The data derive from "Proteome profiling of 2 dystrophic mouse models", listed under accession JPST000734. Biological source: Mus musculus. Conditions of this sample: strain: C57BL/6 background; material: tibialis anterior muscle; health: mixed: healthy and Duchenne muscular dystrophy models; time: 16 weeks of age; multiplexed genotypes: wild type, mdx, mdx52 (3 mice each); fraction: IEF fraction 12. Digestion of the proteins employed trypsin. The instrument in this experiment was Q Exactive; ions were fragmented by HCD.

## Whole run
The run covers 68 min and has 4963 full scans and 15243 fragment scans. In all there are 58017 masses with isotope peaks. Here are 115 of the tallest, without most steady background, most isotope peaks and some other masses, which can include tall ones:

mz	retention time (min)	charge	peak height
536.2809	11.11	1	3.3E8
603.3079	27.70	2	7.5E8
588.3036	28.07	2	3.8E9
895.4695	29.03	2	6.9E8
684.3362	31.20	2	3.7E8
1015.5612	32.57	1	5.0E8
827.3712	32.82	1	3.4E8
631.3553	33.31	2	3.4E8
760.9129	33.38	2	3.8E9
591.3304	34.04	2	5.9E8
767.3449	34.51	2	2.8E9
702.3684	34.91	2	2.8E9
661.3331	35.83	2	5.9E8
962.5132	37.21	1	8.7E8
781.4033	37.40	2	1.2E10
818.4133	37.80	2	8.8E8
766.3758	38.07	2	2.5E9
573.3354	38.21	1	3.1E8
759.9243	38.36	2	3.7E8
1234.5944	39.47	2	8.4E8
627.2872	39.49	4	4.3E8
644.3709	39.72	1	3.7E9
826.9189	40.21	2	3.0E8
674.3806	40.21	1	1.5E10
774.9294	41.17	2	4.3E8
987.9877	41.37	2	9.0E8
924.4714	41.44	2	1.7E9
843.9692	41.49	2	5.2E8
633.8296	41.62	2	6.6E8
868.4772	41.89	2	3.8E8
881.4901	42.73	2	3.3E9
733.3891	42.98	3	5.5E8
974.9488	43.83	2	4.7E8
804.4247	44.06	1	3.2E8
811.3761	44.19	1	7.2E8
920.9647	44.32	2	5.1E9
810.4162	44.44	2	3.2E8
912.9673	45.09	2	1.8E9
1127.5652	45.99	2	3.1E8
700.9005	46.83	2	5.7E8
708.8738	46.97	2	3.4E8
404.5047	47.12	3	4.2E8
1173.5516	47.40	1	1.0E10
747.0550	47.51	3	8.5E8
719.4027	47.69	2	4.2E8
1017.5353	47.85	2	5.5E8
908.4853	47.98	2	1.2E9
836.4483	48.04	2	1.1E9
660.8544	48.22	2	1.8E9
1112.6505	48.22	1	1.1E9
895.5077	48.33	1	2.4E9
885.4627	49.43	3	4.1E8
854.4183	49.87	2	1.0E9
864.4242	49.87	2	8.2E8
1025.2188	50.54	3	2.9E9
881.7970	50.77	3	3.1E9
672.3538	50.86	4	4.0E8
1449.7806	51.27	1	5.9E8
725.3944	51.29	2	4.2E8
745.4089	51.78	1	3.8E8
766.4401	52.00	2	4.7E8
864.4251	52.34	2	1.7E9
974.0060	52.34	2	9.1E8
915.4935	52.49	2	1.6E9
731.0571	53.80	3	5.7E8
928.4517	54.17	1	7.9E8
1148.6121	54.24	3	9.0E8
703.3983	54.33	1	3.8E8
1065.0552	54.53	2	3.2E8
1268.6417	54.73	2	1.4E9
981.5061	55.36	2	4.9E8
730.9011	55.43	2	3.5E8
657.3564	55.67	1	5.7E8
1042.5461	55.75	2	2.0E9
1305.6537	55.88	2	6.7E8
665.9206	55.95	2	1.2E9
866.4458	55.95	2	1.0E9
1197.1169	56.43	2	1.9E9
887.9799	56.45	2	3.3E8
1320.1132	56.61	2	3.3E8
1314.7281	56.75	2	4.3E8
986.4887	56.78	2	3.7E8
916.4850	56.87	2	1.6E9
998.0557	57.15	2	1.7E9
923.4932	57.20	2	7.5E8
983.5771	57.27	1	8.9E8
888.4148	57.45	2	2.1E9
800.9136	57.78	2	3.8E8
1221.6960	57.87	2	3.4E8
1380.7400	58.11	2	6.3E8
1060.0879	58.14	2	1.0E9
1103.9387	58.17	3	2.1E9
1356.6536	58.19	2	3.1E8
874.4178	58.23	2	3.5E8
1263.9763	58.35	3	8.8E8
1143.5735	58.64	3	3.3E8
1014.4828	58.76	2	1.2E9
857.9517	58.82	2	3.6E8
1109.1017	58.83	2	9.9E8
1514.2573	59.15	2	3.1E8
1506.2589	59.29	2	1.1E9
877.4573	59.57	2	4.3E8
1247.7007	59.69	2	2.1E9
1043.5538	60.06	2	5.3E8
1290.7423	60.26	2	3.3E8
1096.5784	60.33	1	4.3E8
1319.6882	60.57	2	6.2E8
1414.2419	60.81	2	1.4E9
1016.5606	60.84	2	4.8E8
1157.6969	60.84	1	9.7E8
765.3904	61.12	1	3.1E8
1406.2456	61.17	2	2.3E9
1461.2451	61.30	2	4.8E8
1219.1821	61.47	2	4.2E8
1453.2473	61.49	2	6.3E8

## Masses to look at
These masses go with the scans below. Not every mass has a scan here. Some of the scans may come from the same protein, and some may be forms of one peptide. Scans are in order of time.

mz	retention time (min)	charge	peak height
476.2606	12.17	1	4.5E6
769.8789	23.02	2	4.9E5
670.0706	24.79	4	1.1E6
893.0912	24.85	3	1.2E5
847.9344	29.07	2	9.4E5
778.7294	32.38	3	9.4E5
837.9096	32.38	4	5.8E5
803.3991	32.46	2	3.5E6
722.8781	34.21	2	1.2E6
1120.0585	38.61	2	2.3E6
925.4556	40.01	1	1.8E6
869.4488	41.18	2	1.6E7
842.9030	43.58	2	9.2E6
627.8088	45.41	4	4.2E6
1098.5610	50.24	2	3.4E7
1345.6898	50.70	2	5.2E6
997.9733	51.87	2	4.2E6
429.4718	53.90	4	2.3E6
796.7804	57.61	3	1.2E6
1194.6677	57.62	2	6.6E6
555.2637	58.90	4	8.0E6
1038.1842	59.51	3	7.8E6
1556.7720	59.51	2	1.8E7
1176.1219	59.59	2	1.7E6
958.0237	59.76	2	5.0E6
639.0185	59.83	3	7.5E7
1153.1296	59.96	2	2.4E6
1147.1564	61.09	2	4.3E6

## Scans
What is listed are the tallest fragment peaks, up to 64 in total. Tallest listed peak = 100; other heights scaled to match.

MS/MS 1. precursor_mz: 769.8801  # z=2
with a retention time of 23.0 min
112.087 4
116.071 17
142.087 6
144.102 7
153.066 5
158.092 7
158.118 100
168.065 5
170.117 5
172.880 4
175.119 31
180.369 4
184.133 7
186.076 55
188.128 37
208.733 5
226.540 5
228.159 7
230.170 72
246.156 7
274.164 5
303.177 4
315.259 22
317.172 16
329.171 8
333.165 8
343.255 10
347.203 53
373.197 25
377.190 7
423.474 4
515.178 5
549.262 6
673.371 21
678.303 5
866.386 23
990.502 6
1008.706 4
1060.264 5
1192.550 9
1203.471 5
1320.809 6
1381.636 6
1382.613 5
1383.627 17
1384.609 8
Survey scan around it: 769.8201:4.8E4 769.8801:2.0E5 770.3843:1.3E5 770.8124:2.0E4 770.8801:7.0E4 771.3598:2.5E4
Explained peaks:
y1: 175.119
y2: 246.156
y3: 347.203
y5: 549.262
y6: 678.303
y8: 866.386
b1: 343.255
b4: 673.371
b7: 990.502
b9: 1192.550
y1-NH3: 158.092
a1: 315.259
R-NH3 immonium: 112.087
cleaved tag: 230.170
Best hit: [TMT6plex]-INTDSTESDTAR, probability 99%

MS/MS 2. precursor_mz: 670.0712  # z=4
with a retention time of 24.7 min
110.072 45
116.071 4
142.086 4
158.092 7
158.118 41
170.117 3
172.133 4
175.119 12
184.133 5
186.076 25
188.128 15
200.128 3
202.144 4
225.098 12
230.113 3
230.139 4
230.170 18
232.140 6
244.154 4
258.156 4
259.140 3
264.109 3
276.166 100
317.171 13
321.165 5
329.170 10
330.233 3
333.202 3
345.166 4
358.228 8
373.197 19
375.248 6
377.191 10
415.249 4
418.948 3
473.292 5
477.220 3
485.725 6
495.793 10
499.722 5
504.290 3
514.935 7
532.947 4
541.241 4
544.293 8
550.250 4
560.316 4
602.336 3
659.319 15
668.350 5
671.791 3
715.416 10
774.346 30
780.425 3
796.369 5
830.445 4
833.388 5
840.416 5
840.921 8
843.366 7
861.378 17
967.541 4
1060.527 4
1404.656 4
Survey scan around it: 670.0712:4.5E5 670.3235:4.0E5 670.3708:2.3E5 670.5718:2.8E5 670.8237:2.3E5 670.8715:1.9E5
Explained peaks:
y1: 175.119
y2: 276.166
y6²⁺: 495.793
y9²⁺: 668.350
y12²⁺: 840.416
b1: 358.228
b2: 415.249
b3: 544.293
b4: 659.319
b5: 774.346
b6: 861.378
b7²⁺: 499.722
b8²⁺: 550.250
b10²⁺: 671.791
y1-NH3: 158.092
y2-H2O: 258.156
y2-NH3: 259.140
b6-H2O: 843.366
b8-H2O²⁺: 541.241
a1: 330.233
a6: 833.388
SH internal: 225.098
TQ internal: 230.113
K[TMT6plex]D internal: 473.292
EK[TMT6plex]D internal: 602.336
DLEK[TMT6plex] internal: 715.416
H immonium: 110.072
cleaved tag: 230.170
y12²⁺+i: 840.921
Best hit: [TMT6plex]-QGEDN[Deamidated]SHTQDTEDLEK[TMT6plex]DTR, probability 99%

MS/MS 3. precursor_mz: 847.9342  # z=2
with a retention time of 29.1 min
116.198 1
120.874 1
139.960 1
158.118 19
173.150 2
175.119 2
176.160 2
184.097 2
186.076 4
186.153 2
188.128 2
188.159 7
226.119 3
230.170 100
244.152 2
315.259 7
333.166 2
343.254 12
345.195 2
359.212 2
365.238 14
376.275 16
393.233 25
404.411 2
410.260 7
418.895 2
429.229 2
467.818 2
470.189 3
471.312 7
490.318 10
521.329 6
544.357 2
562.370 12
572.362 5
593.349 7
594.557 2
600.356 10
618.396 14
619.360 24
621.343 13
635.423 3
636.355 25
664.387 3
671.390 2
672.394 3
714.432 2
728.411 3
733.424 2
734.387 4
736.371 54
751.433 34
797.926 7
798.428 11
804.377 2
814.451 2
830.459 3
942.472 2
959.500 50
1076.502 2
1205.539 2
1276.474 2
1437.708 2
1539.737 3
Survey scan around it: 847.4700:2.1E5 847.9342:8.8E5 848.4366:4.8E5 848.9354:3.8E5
Explained peaks:
y1: 376.275
y2: 490.318
y3: 619.360
y4: 734.387
y6: 959.500
b1: 393.233
b2: 621.343
b3: 736.371
b6: 1076.502
b7: 1205.539
y6-NH3: 942.472
a1: 365.238
a2: 593.349
PQDE internal: 470.189
cleaved tag: 230.170
Best hit: [TMT6plex]-YK[Succinyl]DPQDENK[TMT6plex], probability 90%

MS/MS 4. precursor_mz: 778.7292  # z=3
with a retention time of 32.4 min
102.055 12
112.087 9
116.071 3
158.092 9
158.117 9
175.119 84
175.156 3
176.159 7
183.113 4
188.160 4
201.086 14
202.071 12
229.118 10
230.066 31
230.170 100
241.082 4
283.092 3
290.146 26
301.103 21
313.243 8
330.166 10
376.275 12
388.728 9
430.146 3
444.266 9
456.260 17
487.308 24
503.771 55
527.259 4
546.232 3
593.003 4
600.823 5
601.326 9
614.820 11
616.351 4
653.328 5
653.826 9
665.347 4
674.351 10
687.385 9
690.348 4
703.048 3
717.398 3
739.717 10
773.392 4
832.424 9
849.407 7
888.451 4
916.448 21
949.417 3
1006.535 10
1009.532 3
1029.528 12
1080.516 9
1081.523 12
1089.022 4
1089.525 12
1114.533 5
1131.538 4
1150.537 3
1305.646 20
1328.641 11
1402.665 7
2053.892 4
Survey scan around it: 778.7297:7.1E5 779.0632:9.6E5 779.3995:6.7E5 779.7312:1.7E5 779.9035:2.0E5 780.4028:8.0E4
Explained peaks:
y1: 175.119
y2: 290.146
y4²⁺: 388.728
y6: 1006.535
y6²⁺: 503.771
y9: 1305.646
y9²⁺: 653.328
y12²⁺: 888.451
b5: 916.448
b6: 1029.528
b9: 1328.641
y1-NH3: 158.092
EK[TMT6plex]E internal: 616.351
TEK[TMT6plex]E internal: 717.398
E immonium: 102.055
R-NH3 immonium: 112.087
cleaved tag: 230.170
Best hit: [TMT6plex]-EAEEK[Succinyl]LPSDTEK[TMT6plex]EDR, probability 85%; or another sequence or form, probability 15%

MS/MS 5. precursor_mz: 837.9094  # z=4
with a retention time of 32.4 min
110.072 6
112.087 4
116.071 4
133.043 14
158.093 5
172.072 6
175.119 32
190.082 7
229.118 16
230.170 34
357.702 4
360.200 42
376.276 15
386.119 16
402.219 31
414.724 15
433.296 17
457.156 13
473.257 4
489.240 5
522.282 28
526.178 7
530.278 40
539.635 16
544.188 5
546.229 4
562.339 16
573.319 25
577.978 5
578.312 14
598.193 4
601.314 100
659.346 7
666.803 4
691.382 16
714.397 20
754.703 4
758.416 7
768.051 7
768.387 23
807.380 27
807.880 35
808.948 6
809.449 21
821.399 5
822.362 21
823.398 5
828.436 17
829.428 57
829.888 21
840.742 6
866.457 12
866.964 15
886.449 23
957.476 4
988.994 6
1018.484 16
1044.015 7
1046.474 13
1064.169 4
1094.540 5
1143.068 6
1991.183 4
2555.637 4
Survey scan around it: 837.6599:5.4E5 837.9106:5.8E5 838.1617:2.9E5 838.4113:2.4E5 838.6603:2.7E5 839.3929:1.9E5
Explained peaks:
y1: 175.119
y3: 360.200
y4: 489.240
y6: 659.346
y7: 758.416
y9²⁺: 522.282
y12²⁺: 808.948
y12³⁺: 539.635
y13²⁺: 866.457
y13³⁺: 577.978
y18³⁺: 768.051
y19³⁺: 821.399
b2: 402.219
b3: 473.257
b4: 530.278
b5: 601.314
b6: 714.397
b7: 829.428
b8: 886.449
b9: 1046.474
y1-NH3: 158.093
y16-NH3²⁺: 1044.015
y17-NH3²⁺: 1094.540
y18-NH3²⁺: 1143.068
a5: 573.319
a9: 1018.484
LD internal: 229.118
R-NH3 immonium: 112.087
C(cam) immonium: 133.043
cleaved tag: 230.170
y13³⁺+i: 578.312
y18³⁺+i: 768.387
y12²⁺+i: 809.449
y13²⁺+i: 866.964
Best hit: [TMT6plex]-GDAGALDGC[Carbamidomethyl]PTQEDDTK[TMT6plex]DREVAVEGQR as its M+1 isotope, probability 98%

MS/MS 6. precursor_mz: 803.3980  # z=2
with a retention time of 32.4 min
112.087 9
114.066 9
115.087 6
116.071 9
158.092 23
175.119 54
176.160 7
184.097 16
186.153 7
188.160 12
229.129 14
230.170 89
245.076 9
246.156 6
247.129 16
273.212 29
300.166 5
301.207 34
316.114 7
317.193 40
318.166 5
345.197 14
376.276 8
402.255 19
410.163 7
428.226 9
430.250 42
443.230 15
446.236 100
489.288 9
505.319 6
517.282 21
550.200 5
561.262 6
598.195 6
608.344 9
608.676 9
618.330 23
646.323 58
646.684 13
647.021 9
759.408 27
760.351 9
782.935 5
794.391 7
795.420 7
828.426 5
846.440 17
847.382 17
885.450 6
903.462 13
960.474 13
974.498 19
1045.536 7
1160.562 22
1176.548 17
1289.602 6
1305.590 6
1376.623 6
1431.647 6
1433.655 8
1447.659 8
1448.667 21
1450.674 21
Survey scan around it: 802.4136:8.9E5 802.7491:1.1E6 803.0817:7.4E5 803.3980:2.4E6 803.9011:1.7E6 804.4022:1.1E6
Explained peaks:
y1: 175.119
y2: 246.156
y3: 317.193
y4: 446.236
y5: 561.262
y8: 760.351
y9: 847.382
y10: 960.474
y12: 1176.548
y13: 1305.590
b1: 301.207
b2: 430.250
b3: 517.282
b4: 646.323
b5: 759.408
b6: 846.440
b7: 903.462
b8: 974.498
b9: 1045.536
b10: 1160.562
b11: 1289.602
y1-NH3: 158.092
y2-NH3: 229.129
y3-NH3: 300.166
y4-H2O: 428.226
b6-H2O: 828.426
b7-H2O: 885.450
a1: 273.212
a2: 402.255
a3: 489.288
a4: 618.330
precursor-H2O²⁺: 794.391
DE internal: 245.076
ADE internal: 316.114
R-NH3 immonium: 112.087
cleaved tag: 230.170
Best hit: [TMT6plex]-AQ[Deamidated]SELSGAADEAAR, probability 99%

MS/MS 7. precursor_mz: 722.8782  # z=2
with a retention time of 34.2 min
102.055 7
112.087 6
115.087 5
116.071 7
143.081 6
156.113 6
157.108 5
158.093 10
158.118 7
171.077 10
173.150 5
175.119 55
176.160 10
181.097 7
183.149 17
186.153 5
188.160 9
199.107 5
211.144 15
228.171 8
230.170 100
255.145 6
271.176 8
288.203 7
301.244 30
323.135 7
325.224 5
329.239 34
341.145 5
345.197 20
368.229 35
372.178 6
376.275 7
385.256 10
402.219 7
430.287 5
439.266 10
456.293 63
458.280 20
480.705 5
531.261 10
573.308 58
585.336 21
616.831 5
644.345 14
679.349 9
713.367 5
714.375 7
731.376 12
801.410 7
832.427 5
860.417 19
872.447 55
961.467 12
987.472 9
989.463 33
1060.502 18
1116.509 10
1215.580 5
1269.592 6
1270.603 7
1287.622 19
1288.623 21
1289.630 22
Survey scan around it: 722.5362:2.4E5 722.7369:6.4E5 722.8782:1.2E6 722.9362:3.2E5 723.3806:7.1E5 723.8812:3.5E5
Explained peaks:
y1: 175.119
y2: 288.203
y3: 385.256
y4: 456.293
y5: 585.336
y6: 714.375
y7: 801.410
y8: 872.447
y9: 987.472
y10: 1116.509
b1: 329.239
b2: 458.280
b3: 573.308
b4: 644.345
b5: 731.376
b6: 860.417
b7: 989.463
b8: 1060.502
y1-H2O: 157.108
y1-NH3: 158.093
y2-NH3: 271.176
y3-NH3: 368.229
y4-NH3: 439.266
b5-H2O: 713.367
a1: 301.244
a2: 430.287
a6: 832.427
a7: 961.467
PL-CO internal: 183.149
PL internal: 211.144
E immonium: 102.055
R-NH3 immonium: 112.087
cleaved tag: 230.170
Best hit: [TMT6plex]-VEDASEEAPLR, probability 99%

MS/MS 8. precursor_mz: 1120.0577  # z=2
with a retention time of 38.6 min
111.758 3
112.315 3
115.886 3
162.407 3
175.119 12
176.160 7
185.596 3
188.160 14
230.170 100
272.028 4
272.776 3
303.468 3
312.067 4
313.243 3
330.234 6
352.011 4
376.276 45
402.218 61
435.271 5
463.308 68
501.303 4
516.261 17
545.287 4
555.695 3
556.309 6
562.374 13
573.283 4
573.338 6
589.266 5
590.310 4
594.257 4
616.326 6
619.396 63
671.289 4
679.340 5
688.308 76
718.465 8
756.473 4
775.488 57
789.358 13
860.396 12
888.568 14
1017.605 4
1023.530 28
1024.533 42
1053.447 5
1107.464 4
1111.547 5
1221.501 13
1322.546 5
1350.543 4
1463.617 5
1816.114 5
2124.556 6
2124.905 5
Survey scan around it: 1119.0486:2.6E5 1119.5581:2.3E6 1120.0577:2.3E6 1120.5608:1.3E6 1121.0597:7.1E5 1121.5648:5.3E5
Explained peaks:
y1: 376.276
y2: 463.308
y3: 562.374
y4: 619.396
y5: 718.465
y6: 775.488
y7: 888.568
y8: 1017.605
b2: 402.218
b3: 516.261
b4: 573.283
b5: 688.308
b6: 789.358
b7: 860.396
b9: 1107.464
b10: 1221.501
b11: 1350.543
b12: 1463.617
b5-NH3: 671.289
a4: 545.287
a11: 1322.546
cleaved tag: 230.170
Best hit: [TMT6plex]-GDNGDTAC[Carbamidomethyl]SNEIGVGVSK[TMT6plex] as its M+1 isotope, probability 99%

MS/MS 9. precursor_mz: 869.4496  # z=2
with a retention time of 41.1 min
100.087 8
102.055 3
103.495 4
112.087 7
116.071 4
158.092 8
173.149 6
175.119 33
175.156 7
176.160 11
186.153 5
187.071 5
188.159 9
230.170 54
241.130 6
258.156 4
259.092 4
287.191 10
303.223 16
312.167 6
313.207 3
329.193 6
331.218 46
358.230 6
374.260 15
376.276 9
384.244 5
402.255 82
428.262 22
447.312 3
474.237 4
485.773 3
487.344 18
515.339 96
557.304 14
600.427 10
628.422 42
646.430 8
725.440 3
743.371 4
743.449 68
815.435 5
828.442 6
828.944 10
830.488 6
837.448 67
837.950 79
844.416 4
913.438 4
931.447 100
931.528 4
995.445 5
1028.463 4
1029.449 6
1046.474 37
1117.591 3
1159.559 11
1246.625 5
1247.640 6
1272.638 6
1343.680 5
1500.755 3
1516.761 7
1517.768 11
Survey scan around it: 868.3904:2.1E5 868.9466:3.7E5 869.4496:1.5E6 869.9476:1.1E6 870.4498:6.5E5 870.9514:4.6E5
Explained peaks:
y1: 175.119
y9: 995.445
b1: 331.218
b2: 402.255
b3: 515.339
b4: 628.422
b5: 743.449
b6: 830.488
b7: 931.528
b9: 1117.591
b10: 1246.625
y1-NH3: 158.092
y2-CH4SO: 258.156
y3-CH4SO: 329.193
y4-CH4SO: 428.262
y5-CH4SO: 557.304
y7-CH4SO: 743.371
y8-CH4SO: 844.416
y9-CH4SO: 931.447
y10-CH4SO: 1046.474
y11-CH4SO: 1159.559
y12-CH4SO: 1272.638
y13-CH4SO: 1343.680
b2-H2O: 384.244
b5-H2O: 725.440
a1: 303.223
a2: 374.260
a3: 487.344
a4: 600.427
precursor-CH4SO²⁺: 837.448
GE internal: 187.071
EE internal: 259.092
E immonium: 102.055
R-NH3 immonium: 112.087
cleaved tag: 230.170
precursor-CH4SO²⁺+i: 837.950
Best hit: [TMT6plex]-TALIN[Deamidated]STGEEVAM[Oxidation]R, probability 99%

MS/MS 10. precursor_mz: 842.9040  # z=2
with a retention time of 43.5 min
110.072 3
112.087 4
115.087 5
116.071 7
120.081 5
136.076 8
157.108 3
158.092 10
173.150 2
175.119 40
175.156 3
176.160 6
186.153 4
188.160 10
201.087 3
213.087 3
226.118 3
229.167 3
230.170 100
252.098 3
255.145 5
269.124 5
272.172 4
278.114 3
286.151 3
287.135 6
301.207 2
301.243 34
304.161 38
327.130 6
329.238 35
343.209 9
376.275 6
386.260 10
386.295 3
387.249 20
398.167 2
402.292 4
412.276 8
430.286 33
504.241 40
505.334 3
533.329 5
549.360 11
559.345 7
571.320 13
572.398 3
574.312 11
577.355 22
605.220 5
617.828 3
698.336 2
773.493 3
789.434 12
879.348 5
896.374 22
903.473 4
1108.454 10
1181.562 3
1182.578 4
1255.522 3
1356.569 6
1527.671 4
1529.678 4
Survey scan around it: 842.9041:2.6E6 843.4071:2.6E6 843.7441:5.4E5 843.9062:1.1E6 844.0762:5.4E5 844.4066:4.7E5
Explained peaks:
y1: 175.119
y2: 304.161
y4: 504.241
y7: 896.374
y9: 1108.454
y10: 1255.522
y11: 1356.569
b1: 329.238
b2: 430.286
b3: 577.355
b5: 789.434
b6: 903.473
b8: 1181.562
y1-H2O: 157.108
y1-NH3: 158.092
y2-H2O: 286.151
y2-NH3: 287.135
y7-NH3: 879.348
b2-H2O: 412.276
b3-H2O: 559.345
a1: 301.243
a2: 402.292
a3: 549.360
AE internal: 201.087
PD internal: 213.087
NY internal: 278.114
PDN internal: 327.130
PDNYD internal: 605.220
R-NH3 immonium: 112.087
F immonium: 120.081
Y immonium: 136.076
cleaved tag: 230.170
Best hit: [TMT6plex]-VTFPDNYDAEER, probability 99%

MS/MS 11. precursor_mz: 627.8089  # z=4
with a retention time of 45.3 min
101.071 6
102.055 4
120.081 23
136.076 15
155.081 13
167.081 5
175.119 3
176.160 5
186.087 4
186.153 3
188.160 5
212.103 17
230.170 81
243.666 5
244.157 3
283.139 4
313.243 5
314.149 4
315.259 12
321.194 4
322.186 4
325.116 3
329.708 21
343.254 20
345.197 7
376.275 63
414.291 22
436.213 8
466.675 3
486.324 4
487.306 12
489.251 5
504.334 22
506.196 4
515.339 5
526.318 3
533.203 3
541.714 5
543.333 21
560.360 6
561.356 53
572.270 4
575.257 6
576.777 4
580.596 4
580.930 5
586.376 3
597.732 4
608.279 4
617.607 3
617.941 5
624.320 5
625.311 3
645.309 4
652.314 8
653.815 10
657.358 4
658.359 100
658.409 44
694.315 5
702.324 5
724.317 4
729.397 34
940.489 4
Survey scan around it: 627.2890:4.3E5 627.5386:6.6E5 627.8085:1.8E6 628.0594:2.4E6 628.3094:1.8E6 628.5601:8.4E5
Explained peaks:
y1: 376.275
y2: 504.334
y3: 561.356
y4: 658.409
y4²⁺: 329.708
y10²⁺: 625.311
y11²⁺: 653.815
b1: 343.254
b2: 414.291
b3: 543.333
b4: 658.359
b5: 729.397
b7: 940.489
y2-H2O: 486.324
y2-NH3: 487.306
y2-NH3²⁺: 244.157
y4-NH3²⁺: 321.194
y11-NH3²⁺: 645.309
y12-H2O²⁺: 702.324
a1: 315.259
a3: 515.339
GP internal: 155.081
GQ internal: 186.087
PN internal: 212.103
APN internal: 283.139
Q immonium: 101.071
E immonium: 102.055
F immonium: 120.081
cleaved tag: 230.170
Best hit: [TMT6plex]-LAEDAPNFDGPAAEGQPGQK[TMT6plex] and a potassium ion in place of a proton (+37.956 Da), position not fixed by the fragments, probability 90%

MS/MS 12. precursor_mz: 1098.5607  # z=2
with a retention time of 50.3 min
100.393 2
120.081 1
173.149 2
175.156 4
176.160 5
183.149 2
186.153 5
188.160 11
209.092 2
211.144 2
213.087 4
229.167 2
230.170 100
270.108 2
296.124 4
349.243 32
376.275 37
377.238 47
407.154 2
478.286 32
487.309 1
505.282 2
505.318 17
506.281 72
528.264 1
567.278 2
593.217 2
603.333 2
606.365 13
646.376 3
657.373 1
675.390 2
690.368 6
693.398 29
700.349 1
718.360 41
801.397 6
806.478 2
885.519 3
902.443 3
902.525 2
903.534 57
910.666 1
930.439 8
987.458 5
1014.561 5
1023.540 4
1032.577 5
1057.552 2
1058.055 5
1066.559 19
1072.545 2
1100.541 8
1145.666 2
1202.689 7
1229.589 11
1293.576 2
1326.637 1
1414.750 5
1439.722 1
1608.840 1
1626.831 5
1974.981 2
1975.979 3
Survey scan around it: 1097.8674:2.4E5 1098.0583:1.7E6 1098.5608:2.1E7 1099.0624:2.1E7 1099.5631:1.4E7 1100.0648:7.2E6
Explained peaks:
y1: 376.275
y2: 505.318
y3: 606.365
y4: 693.398
y5: 806.478
y6: 903.534
y7: 1032.577
y8: 1145.666
y9: 1202.689
b1: 377.238
b2: 506.281
b3: 603.333
b4: 718.360
b9: 1293.576
y2-H2O: 487.309
y4-H2O: 675.390
y6-H2O: 885.519
y7-H2O: 1014.561
y13-CH4SO: 1626.831
b4-H2O: 700.349
b5-CH4SO: 801.397
b6-CH4SO: 930.439
b7-CH4SO: 987.458
b8-CH4SO: 1100.541
b9-CH4SO: 1229.589
b10-CH4SO: 1326.637
b11-CH4SO: 1439.722
a1: 349.243
a2: 478.286
a4: 690.368
precursor-CH4SO²⁺: 1066.559
PI-CO internal: 183.149
PI internal: 211.144
PD internal: 213.087
PISTE internal: 528.264
F immonium: 120.081
cleaved tag: 230.170
Best hit: [TMT6plex]-FEPDM[Oxidation]EGLEPISTEK[TMT6plex], probability 99%

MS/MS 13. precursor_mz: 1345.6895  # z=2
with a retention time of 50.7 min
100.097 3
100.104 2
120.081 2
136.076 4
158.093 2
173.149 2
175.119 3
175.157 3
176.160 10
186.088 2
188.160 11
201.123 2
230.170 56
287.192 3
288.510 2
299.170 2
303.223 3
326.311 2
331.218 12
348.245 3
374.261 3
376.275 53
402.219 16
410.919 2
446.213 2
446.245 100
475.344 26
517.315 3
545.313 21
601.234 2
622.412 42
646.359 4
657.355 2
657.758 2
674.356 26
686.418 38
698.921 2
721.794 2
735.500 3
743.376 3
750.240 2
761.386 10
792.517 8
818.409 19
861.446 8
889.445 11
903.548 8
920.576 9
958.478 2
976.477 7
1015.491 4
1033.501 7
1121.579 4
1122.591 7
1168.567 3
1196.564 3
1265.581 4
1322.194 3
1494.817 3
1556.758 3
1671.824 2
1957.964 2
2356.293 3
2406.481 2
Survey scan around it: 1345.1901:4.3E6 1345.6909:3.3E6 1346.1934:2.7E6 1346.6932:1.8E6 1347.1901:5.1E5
Explained peaks:
y1: 376.275
y2: 475.344
y3: 622.412
y4: 735.500
y5: 792.517
y6: 920.576
b1: 331.218
b2: 446.245
b3: 545.313
b4: 674.356
b5: 761.386
b6: 818.409
b7: 889.445
b8: 976.477
b9: 1033.501
b10: 1196.564
y6-NH3: 903.548
b5-H2O: 743.376
b9-H2O: 1015.491
b11-H2O: 1265.581
a1: 303.223
a3: 517.315
a4: 646.359
a7: 861.446
a10: 1168.567
QG-CO internal: 158.093
QG internal: 186.088
VT internal: 201.123
QGI internal: 299.170
F immonium: 120.081
Y immonium: 136.076
cleaved tag: 230.170
Best hit: [TMT6plex]-TDVESGASGYSVTGGGDQGIFVK[TMT6plex] as its M+1 isotope, probability 99%

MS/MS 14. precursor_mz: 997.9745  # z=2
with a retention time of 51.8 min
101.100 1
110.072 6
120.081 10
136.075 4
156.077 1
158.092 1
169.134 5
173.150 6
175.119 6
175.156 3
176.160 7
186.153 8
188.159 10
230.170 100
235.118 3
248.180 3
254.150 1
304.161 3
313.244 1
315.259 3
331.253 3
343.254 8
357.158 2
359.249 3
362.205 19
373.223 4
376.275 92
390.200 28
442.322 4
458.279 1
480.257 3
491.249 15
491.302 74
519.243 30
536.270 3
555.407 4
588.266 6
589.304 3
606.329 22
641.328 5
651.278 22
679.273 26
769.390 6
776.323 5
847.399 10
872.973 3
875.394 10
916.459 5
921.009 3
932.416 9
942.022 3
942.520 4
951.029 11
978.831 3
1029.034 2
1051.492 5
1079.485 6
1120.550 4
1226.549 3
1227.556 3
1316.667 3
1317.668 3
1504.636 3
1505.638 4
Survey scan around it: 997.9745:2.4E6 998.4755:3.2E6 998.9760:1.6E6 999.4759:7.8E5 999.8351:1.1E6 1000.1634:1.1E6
Explained peaks:
y1: 376.275
y2: 491.302
y3: 606.329
y4: 769.390
y5: 916.459
y7: 1120.550
y9: 1316.667
b1: 390.200
b2: 519.243
b3: 679.273
b4: 776.323
b5: 875.394
b6: 932.416
b7: 1079.485
b8: 1226.549
b10: 1504.636
y1-NH3: 359.249
y3-NH3: 589.304
a1: 362.205
a2: 491.249
a3: 651.278
a5: 847.399
a7: 1051.492
PVG internal: 254.150
C[Carbamidomethyl]PV internal: 357.158
F immonium: 120.081
Y immonium: 136.075
cleaved tag: 230.170
b8+i: 1227.556
y9+i: 1317.668
b10+i: 1505.638
Best hit: [TMT6plex]-C[Carbamidomethyl]EC[Carbamidomethyl]PVGFFYN[Deamidated]DK[TMT6plex], probability 99%

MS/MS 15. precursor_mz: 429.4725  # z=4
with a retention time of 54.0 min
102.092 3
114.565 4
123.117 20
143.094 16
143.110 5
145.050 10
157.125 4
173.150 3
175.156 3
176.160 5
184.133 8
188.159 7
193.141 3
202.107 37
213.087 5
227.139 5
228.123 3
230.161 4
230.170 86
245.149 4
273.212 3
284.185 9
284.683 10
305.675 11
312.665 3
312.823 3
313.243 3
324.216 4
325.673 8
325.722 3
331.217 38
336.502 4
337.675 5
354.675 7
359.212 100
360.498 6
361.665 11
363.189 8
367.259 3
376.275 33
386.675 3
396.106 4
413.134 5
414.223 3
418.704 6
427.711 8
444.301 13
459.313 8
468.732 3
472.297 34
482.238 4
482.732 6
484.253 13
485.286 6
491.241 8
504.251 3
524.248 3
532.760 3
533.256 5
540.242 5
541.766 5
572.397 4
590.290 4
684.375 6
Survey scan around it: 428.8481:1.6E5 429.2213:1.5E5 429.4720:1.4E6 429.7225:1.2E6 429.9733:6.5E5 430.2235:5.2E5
Explained peaks: no ion series assigned
Best hit: no confident match

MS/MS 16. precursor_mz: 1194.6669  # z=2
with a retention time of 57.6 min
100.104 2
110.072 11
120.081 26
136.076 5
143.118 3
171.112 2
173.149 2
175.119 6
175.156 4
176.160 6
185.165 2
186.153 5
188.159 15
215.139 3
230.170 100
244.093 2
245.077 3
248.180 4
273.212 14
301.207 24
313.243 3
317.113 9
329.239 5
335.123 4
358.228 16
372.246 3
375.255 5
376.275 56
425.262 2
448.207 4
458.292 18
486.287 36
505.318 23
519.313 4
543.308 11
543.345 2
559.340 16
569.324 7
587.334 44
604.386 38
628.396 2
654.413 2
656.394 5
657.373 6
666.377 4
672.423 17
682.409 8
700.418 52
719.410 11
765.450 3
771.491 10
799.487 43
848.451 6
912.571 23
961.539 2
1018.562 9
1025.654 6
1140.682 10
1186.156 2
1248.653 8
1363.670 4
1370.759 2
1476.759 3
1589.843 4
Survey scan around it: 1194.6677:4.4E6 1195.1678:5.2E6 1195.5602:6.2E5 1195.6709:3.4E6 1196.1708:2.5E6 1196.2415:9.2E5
Explained peaks:
y1: 376.275
y2: 505.318
y3: 604.386
y4: 719.410
y5: 848.451
y6: 961.539
y7: 1018.562
y9: 1248.653
y10: 1363.670
y11: 1476.759
y12: 1589.843
b1: 301.207
b2: 358.228
b3: 486.287
b4: 587.334
b5: 700.418
b6: 799.487
b7: 912.571
b8: 1025.654
b9: 1140.682
b4-H2O: 569.324
b5-H2O: 682.409
a1: 273.212
a3: 458.292
a4: 559.340
a5: 672.423
a6: 771.491
precursor-NH3²⁺: 1186.156
GL-CO internal: 143.118
GL internal: 171.112
TL internal: 215.139
ED internal: 245.077
cleaved tag: 230.170
Best hit: [TMT6plex]-AGQTLVLLDTEGLEDVEK[TMT6plex], probability 99%

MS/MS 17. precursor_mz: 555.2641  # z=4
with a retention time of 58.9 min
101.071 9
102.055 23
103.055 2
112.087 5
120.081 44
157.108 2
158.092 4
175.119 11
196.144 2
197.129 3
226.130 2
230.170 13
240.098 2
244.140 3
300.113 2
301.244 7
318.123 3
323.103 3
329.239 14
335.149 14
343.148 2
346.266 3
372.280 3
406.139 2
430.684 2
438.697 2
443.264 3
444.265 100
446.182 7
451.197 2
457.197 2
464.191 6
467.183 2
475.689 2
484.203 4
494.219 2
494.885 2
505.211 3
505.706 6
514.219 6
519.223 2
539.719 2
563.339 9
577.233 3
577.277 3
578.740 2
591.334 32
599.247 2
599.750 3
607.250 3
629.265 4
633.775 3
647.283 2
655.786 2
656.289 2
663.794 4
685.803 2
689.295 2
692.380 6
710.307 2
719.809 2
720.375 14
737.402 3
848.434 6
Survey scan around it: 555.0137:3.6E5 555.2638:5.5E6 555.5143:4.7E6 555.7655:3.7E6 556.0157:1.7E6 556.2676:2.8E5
Explained peaks: no ion series assigned
Best hit: none found

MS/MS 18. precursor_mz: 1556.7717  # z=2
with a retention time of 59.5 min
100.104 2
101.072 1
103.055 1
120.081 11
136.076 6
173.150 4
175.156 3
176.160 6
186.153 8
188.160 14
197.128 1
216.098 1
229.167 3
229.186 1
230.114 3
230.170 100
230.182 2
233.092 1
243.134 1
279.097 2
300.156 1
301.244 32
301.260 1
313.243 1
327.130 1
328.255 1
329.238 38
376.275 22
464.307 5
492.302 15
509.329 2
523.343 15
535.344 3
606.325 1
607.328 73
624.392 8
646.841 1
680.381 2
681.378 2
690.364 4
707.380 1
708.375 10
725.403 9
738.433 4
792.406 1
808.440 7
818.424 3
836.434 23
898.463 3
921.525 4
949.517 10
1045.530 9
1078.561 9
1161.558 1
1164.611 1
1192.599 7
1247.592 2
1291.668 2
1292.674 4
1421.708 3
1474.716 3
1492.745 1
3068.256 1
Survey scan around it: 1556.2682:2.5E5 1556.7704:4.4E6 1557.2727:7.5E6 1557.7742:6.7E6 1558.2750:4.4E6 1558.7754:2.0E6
Explained peaks:
y1: 376.275
y2: 523.343
y3: 624.392
y4: 738.433
y5: 898.463
y6: 1045.530
y8: 1247.592
y11: 1474.716
b1: 329.238
b2: 492.302
b3: 607.328
b4: 708.375
b5: 836.434
b6: 949.517
b7: 1078.561
b8: 1192.599
b9: 1291.668
b4-H2O: 690.364
b5-H2O: 818.424
a1: 301.244
a2: 464.307
a4: 680.381
a5: 808.440
a6: 921.525
a8: 1164.611
NT internal: 216.098
TQ internal: 230.114
LE internal: 243.134
YD internal: 279.097
VEA internal: 300.156
Q immonium: 101.072
F immonium: 120.081
Y immonium: 136.076
cleaved tag: 230.170
b9+i: 1292.674
Best hit: [TMT6plex]-VYDTQLENVEAFGGLSDFC[Carbamidomethyl]NTFK[TMT6plex], probability 99%

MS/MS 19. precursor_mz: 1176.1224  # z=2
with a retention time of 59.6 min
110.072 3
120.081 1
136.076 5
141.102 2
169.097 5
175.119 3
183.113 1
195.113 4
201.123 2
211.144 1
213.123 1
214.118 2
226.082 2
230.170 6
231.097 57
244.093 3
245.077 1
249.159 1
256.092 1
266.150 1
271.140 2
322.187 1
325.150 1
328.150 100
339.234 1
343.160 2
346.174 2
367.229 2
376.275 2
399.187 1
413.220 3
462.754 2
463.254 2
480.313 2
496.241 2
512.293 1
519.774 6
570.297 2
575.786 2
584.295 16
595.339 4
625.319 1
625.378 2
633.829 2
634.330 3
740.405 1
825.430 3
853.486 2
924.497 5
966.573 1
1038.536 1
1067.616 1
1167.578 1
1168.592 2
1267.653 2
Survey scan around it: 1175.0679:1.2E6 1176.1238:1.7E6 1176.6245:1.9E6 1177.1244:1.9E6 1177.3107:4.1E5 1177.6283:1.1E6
Explained peaks:
y2: 231.097
y3: 328.150
y4: 399.187
y5: 496.241
b1: 367.229
b2: 480.313
b3: 595.339
b5: 825.430
b6: 924.497
b7: 1038.536
b8: 1167.578
b9²⁺: 633.829
b9-NH3²⁺: 625.319
a1: 339.234
PA-CO internal: 141.102
PA internal: 169.097
IS-H2O internal: 183.113
PP internal: 195.113
IS internal: 201.123
LP internal: 211.144
VN internal: 214.118
NE-H2O internal: 226.082
NE internal: 244.093
PAP internal: 266.150
EVN-H2O internal: 325.150
EVN internal: 343.160
VYIS internal: 463.254
H immonium: 110.072
Y immonium: 136.076
cleaved tag: 230.170
b9²⁺+i: 634.330
Best hit: [TMT6plex]-HLDTEVNEVYISLLPAPPD, probability 99%

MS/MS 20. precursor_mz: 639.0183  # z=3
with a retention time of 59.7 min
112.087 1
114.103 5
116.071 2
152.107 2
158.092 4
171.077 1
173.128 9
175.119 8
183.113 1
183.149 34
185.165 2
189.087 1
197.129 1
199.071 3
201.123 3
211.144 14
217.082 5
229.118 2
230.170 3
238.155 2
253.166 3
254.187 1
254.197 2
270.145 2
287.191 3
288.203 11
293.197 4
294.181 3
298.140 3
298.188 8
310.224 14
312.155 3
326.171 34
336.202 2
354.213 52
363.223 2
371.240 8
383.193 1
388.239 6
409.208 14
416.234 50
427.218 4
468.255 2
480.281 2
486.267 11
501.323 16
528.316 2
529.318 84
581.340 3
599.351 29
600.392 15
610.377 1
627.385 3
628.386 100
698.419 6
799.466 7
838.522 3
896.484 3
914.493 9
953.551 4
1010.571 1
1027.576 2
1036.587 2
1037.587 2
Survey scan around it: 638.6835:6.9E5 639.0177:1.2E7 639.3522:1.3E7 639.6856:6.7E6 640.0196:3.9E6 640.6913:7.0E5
Explained peaks:
b1: 287.191
b2: 416.234
b3: 529.318
b4: 628.386
b6: 838.522
b7: 953.551
b4-H2O: 610.377
b8-H2O: 1036.587
a2: 388.239
a3: 501.323
a4: 600.392
TV-CO internal: 173.128
TV-H2O internal: 183.113
PL-CO internal: 183.149
DT-CO internal: 189.087
VP internal: 197.129
DT-H2O internal: 199.071
TV internal: 201.123
PL internal: 211.144
DT internal: 217.082
LD internal: 229.118
PLD internal: 326.171
PLDT internal: 427.218
R-NH3 immonium: 112.087
cleaved tag: 230.170
b8-H2O+i: 1037.587
Best hit: [TMT6plex]-GELVPLDTVLDMLRD, probability 60%; or another sequence or form, probability 40%

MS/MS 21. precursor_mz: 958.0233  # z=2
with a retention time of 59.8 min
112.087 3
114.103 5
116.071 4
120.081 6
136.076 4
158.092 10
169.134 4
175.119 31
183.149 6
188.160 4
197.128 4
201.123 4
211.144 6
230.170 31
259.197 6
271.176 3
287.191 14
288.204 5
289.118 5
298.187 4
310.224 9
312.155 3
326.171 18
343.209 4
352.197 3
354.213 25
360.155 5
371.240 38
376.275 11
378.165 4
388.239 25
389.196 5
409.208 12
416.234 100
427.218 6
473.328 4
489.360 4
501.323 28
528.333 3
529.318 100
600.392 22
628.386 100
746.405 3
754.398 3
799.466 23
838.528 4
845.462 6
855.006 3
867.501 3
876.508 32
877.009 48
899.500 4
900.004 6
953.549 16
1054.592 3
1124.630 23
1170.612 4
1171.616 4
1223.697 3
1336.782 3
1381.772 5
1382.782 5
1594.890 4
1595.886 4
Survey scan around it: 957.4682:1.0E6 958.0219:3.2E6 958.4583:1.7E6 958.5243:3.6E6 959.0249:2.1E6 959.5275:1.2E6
Explained peaks:
b1: 287.191
b2: 416.234
b3: 529.318
b4: 628.386
b6: 838.528
b7: 953.549
b8: 1054.592
b11: 1381.772
a1: 259.197
a2: 388.239
a3: 501.323
a4: 600.392
VP-CO internal: 169.134
PL-CO internal: 183.149
VP internal: 197.128
TV internal: 201.123
PL internal: 211.144
PLD internal: 326.171
PLDT internal: 427.218
R-NH3 immonium: 112.087
cleaved tag: 230.170
b11+i: 1382.782
Best hit: [TMT6plex]-GELVPLDTVLDMLRD, probability 99%

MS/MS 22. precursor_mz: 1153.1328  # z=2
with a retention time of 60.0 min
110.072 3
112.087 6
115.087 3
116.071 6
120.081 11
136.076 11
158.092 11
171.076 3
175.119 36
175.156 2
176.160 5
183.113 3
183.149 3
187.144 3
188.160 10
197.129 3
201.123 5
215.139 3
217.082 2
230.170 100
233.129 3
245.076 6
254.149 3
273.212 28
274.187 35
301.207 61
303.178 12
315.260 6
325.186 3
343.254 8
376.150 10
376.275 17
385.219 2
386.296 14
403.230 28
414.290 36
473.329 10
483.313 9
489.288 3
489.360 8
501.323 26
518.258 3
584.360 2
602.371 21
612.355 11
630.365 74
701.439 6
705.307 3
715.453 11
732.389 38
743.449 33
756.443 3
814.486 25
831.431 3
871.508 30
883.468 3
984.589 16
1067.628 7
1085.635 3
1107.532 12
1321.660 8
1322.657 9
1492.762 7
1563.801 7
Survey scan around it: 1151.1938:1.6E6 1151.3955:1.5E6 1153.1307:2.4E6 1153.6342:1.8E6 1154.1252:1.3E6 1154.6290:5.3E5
Explained peaks:
y1: 175.119
y2: 274.187
y3: 403.230
y4: 518.258
y6: 732.389
y9: 1107.532
y11: 1321.660
b1: 301.207
b2: 414.290
b3: 501.323
b4: 630.365
b5: 743.449
b6: 814.486
b7: 871.508
b8: 984.589
b9: 1085.635
y1-NH3: 158.092
y3-H2O: 385.219
b3-H2O: 483.313
b4-H2O: 612.355
b9-H2O: 1067.628
a1: 273.212
a2: 386.296
a3: 473.329
a4: 602.371
a5: 715.453
LS-H2O internal: 183.113
IT-CO internal: 187.144
IT-H2O internal: 197.129
LS internal: 201.123
IT internal: 215.139
SE internal: 217.082
DQ[Deamidated] internal: 245.076
PYD internal: 376.150
PYDTLD internal: 705.307
R-NH3 immonium: 112.087
Y immonium: 136.076
cleaved tag: 230.170
y11+i: 1322.657
Best hit: [TMT6plex]-ALSEIAGITLPYDTLDQ[Deamidated]VR, probability 99%

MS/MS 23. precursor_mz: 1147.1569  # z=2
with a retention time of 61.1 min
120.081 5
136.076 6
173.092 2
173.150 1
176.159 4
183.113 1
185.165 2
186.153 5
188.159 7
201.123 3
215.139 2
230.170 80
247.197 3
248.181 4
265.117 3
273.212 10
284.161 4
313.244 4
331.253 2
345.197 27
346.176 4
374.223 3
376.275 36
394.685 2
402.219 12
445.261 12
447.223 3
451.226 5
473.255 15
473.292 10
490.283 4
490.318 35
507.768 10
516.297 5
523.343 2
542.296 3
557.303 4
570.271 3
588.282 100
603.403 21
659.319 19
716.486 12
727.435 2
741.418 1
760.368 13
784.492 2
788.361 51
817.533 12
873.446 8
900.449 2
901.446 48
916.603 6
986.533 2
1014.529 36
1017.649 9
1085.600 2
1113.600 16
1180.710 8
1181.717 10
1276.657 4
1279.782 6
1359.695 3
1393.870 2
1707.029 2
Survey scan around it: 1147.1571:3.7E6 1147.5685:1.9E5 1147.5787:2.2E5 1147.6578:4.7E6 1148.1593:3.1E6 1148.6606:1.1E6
Explained peaks:
y1: 376.275
y2: 490.318
y3: 603.403
y4: 716.486
y5: 817.533
y6: 916.603
y7: 1017.649
y8: 1180.710
y9: 1279.782
b1: 345.197
b2: 402.219
b3: 473.255
b4: 588.282
b5: 659.319
b6: 788.361
b7: 901.446
b8: 1014.529
b9: 1113.600
b10: 1276.657
y2-NH3: 473.292
b4-H2O: 570.271
b11-H2O: 1359.695
a2: 374.223
a3: 445.261
a6: 760.368
a7: 873.446
a8: 986.533
a9: 1085.600
TV-H2O internal: 183.113
TV internal: 201.123
TL internal: 215.139
YT internal: 265.117
Y immonium: 136.076
cleaved tag: 230.170
y8+i: 1181.717
Best hit: [TMT6plex]-N[Deamidated]GADAELLVYTVTLINK[TMT6plex], probability 99%

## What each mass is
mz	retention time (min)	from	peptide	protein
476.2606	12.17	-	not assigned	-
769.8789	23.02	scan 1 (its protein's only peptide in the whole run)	[TMT6plex]-INTDSTESDTAR	Agtpbp1 (rests on one peptide)
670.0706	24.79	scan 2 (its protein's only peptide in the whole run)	[TMT6plex]-QGEDN[Deamidated]SHTQDTEDLEK[TMT6plex]DTR	Mtdh (rests on one peptide)
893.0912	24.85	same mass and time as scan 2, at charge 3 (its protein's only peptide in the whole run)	[TMT6plex]-QGEDN[Deamidated]SHTQDTEDLEK[TMT6plex]DTR	Mtdh (rests on one peptide)
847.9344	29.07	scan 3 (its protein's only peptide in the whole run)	[TMT6plex]-YK[Succinyl]DPQDENK[TMT6plex]	Dcun1d2 (or a close relative) (rests on one peptide)
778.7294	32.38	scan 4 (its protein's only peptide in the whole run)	[TMT6plex]-EAEEK[Succinyl]LPSDTEK[TMT6plex]EDR	Rtn4 (rests on one peptide)
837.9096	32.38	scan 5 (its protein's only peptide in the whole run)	[TMT6plex]-GDAGALDGC[Carbamidomethyl]PTQEDDTK[TMT6plex]DREVAVEGQR as its M+1 isotope	Ahnak2 (rests on one peptide)
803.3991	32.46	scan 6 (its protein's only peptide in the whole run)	[TMT6plex]-AQ[Deamidated]SELSGAADEAAR	Atp5f1d (rests on one peptide)
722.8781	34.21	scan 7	[TMT6plex]-VEDASEEAPLR	Srl
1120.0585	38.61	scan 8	[TMT6plex]-GDNGDTAC[Carbamidomethyl]SNEIGVGVSK[TMT6plex] as its M+1 isotope	Fbn1
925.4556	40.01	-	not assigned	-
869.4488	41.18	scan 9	[TMT6plex]-TALIN[Deamidated]STGEEVAM[Oxidation]R	Lmna
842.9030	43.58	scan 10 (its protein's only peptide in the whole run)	[TMT6plex]-VTFPDNYDAEER	Adprhl1 (rests on one peptide)
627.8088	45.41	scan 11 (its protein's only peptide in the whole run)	[TMT6plex]-LAEDAPNFDGPAAEGQPGQK[TMT6plex] and a potassium ion in place of a proton (+37.956 Da), position not fixed by the fragments	Eif4g2 (rests on one peptide)
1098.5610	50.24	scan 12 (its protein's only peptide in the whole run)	[TMT6plex]-FEPDM[Oxidation]EGLEPISTEK[TMT6plex]	Cmya5 (rests on one peptide)
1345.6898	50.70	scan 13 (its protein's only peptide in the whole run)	[TMT6plex]-TDVESGASGYSVTGGGDQGIFVK[TMT6plex] as its M+1 isotope	Ahnak2 (rests on one peptide)
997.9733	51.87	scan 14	[TMT6plex]-C[Carbamidomethyl]EC[Carbamidomethyl]PVGFFYN[Deamidated]DK[TMT6plex]	Fbn1
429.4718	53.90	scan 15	not assigned	-
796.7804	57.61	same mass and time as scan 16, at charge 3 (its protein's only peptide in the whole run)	[TMT6plex]-AGQTLVLLDTEGLEDVEK[TMT6plex]	Gbp1 (or a close relative) (rests on one peptide)
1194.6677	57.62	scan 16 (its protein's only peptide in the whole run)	[TMT6plex]-AGQTLVLLDTEGLEDVEK[TMT6plex]	Gbp1 (or a close relative) (rests on one peptide)
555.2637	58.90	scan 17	not assigned	-
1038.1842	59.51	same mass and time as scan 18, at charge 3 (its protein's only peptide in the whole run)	[TMT6plex]-VYDTQLENVEAFGGLSDFC[Carbamidomethyl]NTFK[TMT6plex]	Dysf (rests on one peptide)
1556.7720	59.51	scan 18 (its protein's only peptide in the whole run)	[TMT6plex]-VYDTQLENVEAFGGLSDFC[Carbamidomethyl]NTFK[TMT6plex]	Dysf (rests on one peptide)
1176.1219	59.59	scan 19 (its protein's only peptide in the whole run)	[TMT6plex]-HLDTEVNEVYISLLPAPPD	Hspb2 (rests on one peptide)
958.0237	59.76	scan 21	[TMT6plex]-GELVPLDTVLDMLRD	Ak1
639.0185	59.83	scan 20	[TMT6plex]-GELVPLDTVLDMLRD (uncertain)	Ak1, if the peptide is right
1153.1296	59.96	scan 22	[TMT6plex]-ALSEIAGITLPYDTLDQ[Deamidated]VR	Ndufs1
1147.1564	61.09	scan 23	[TMT6plex]-N[Deamidated]GADAELLVYTVTLINK[TMT6plex]	Fhod1

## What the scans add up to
- Scans 5 and 13: 2 peptides of AHNAK nucleoprotein 2 (Ahnak2, A0A7N9VR94). These scans cover residues 113-135 and 342-368 of its 3501 residues.
- Scans 8 and 14: 2 peptides of Fibrillin-1 (Fbn1, Q61554). These scans cover residues 1544-1561 and 1793-1804 of its 2873 residues.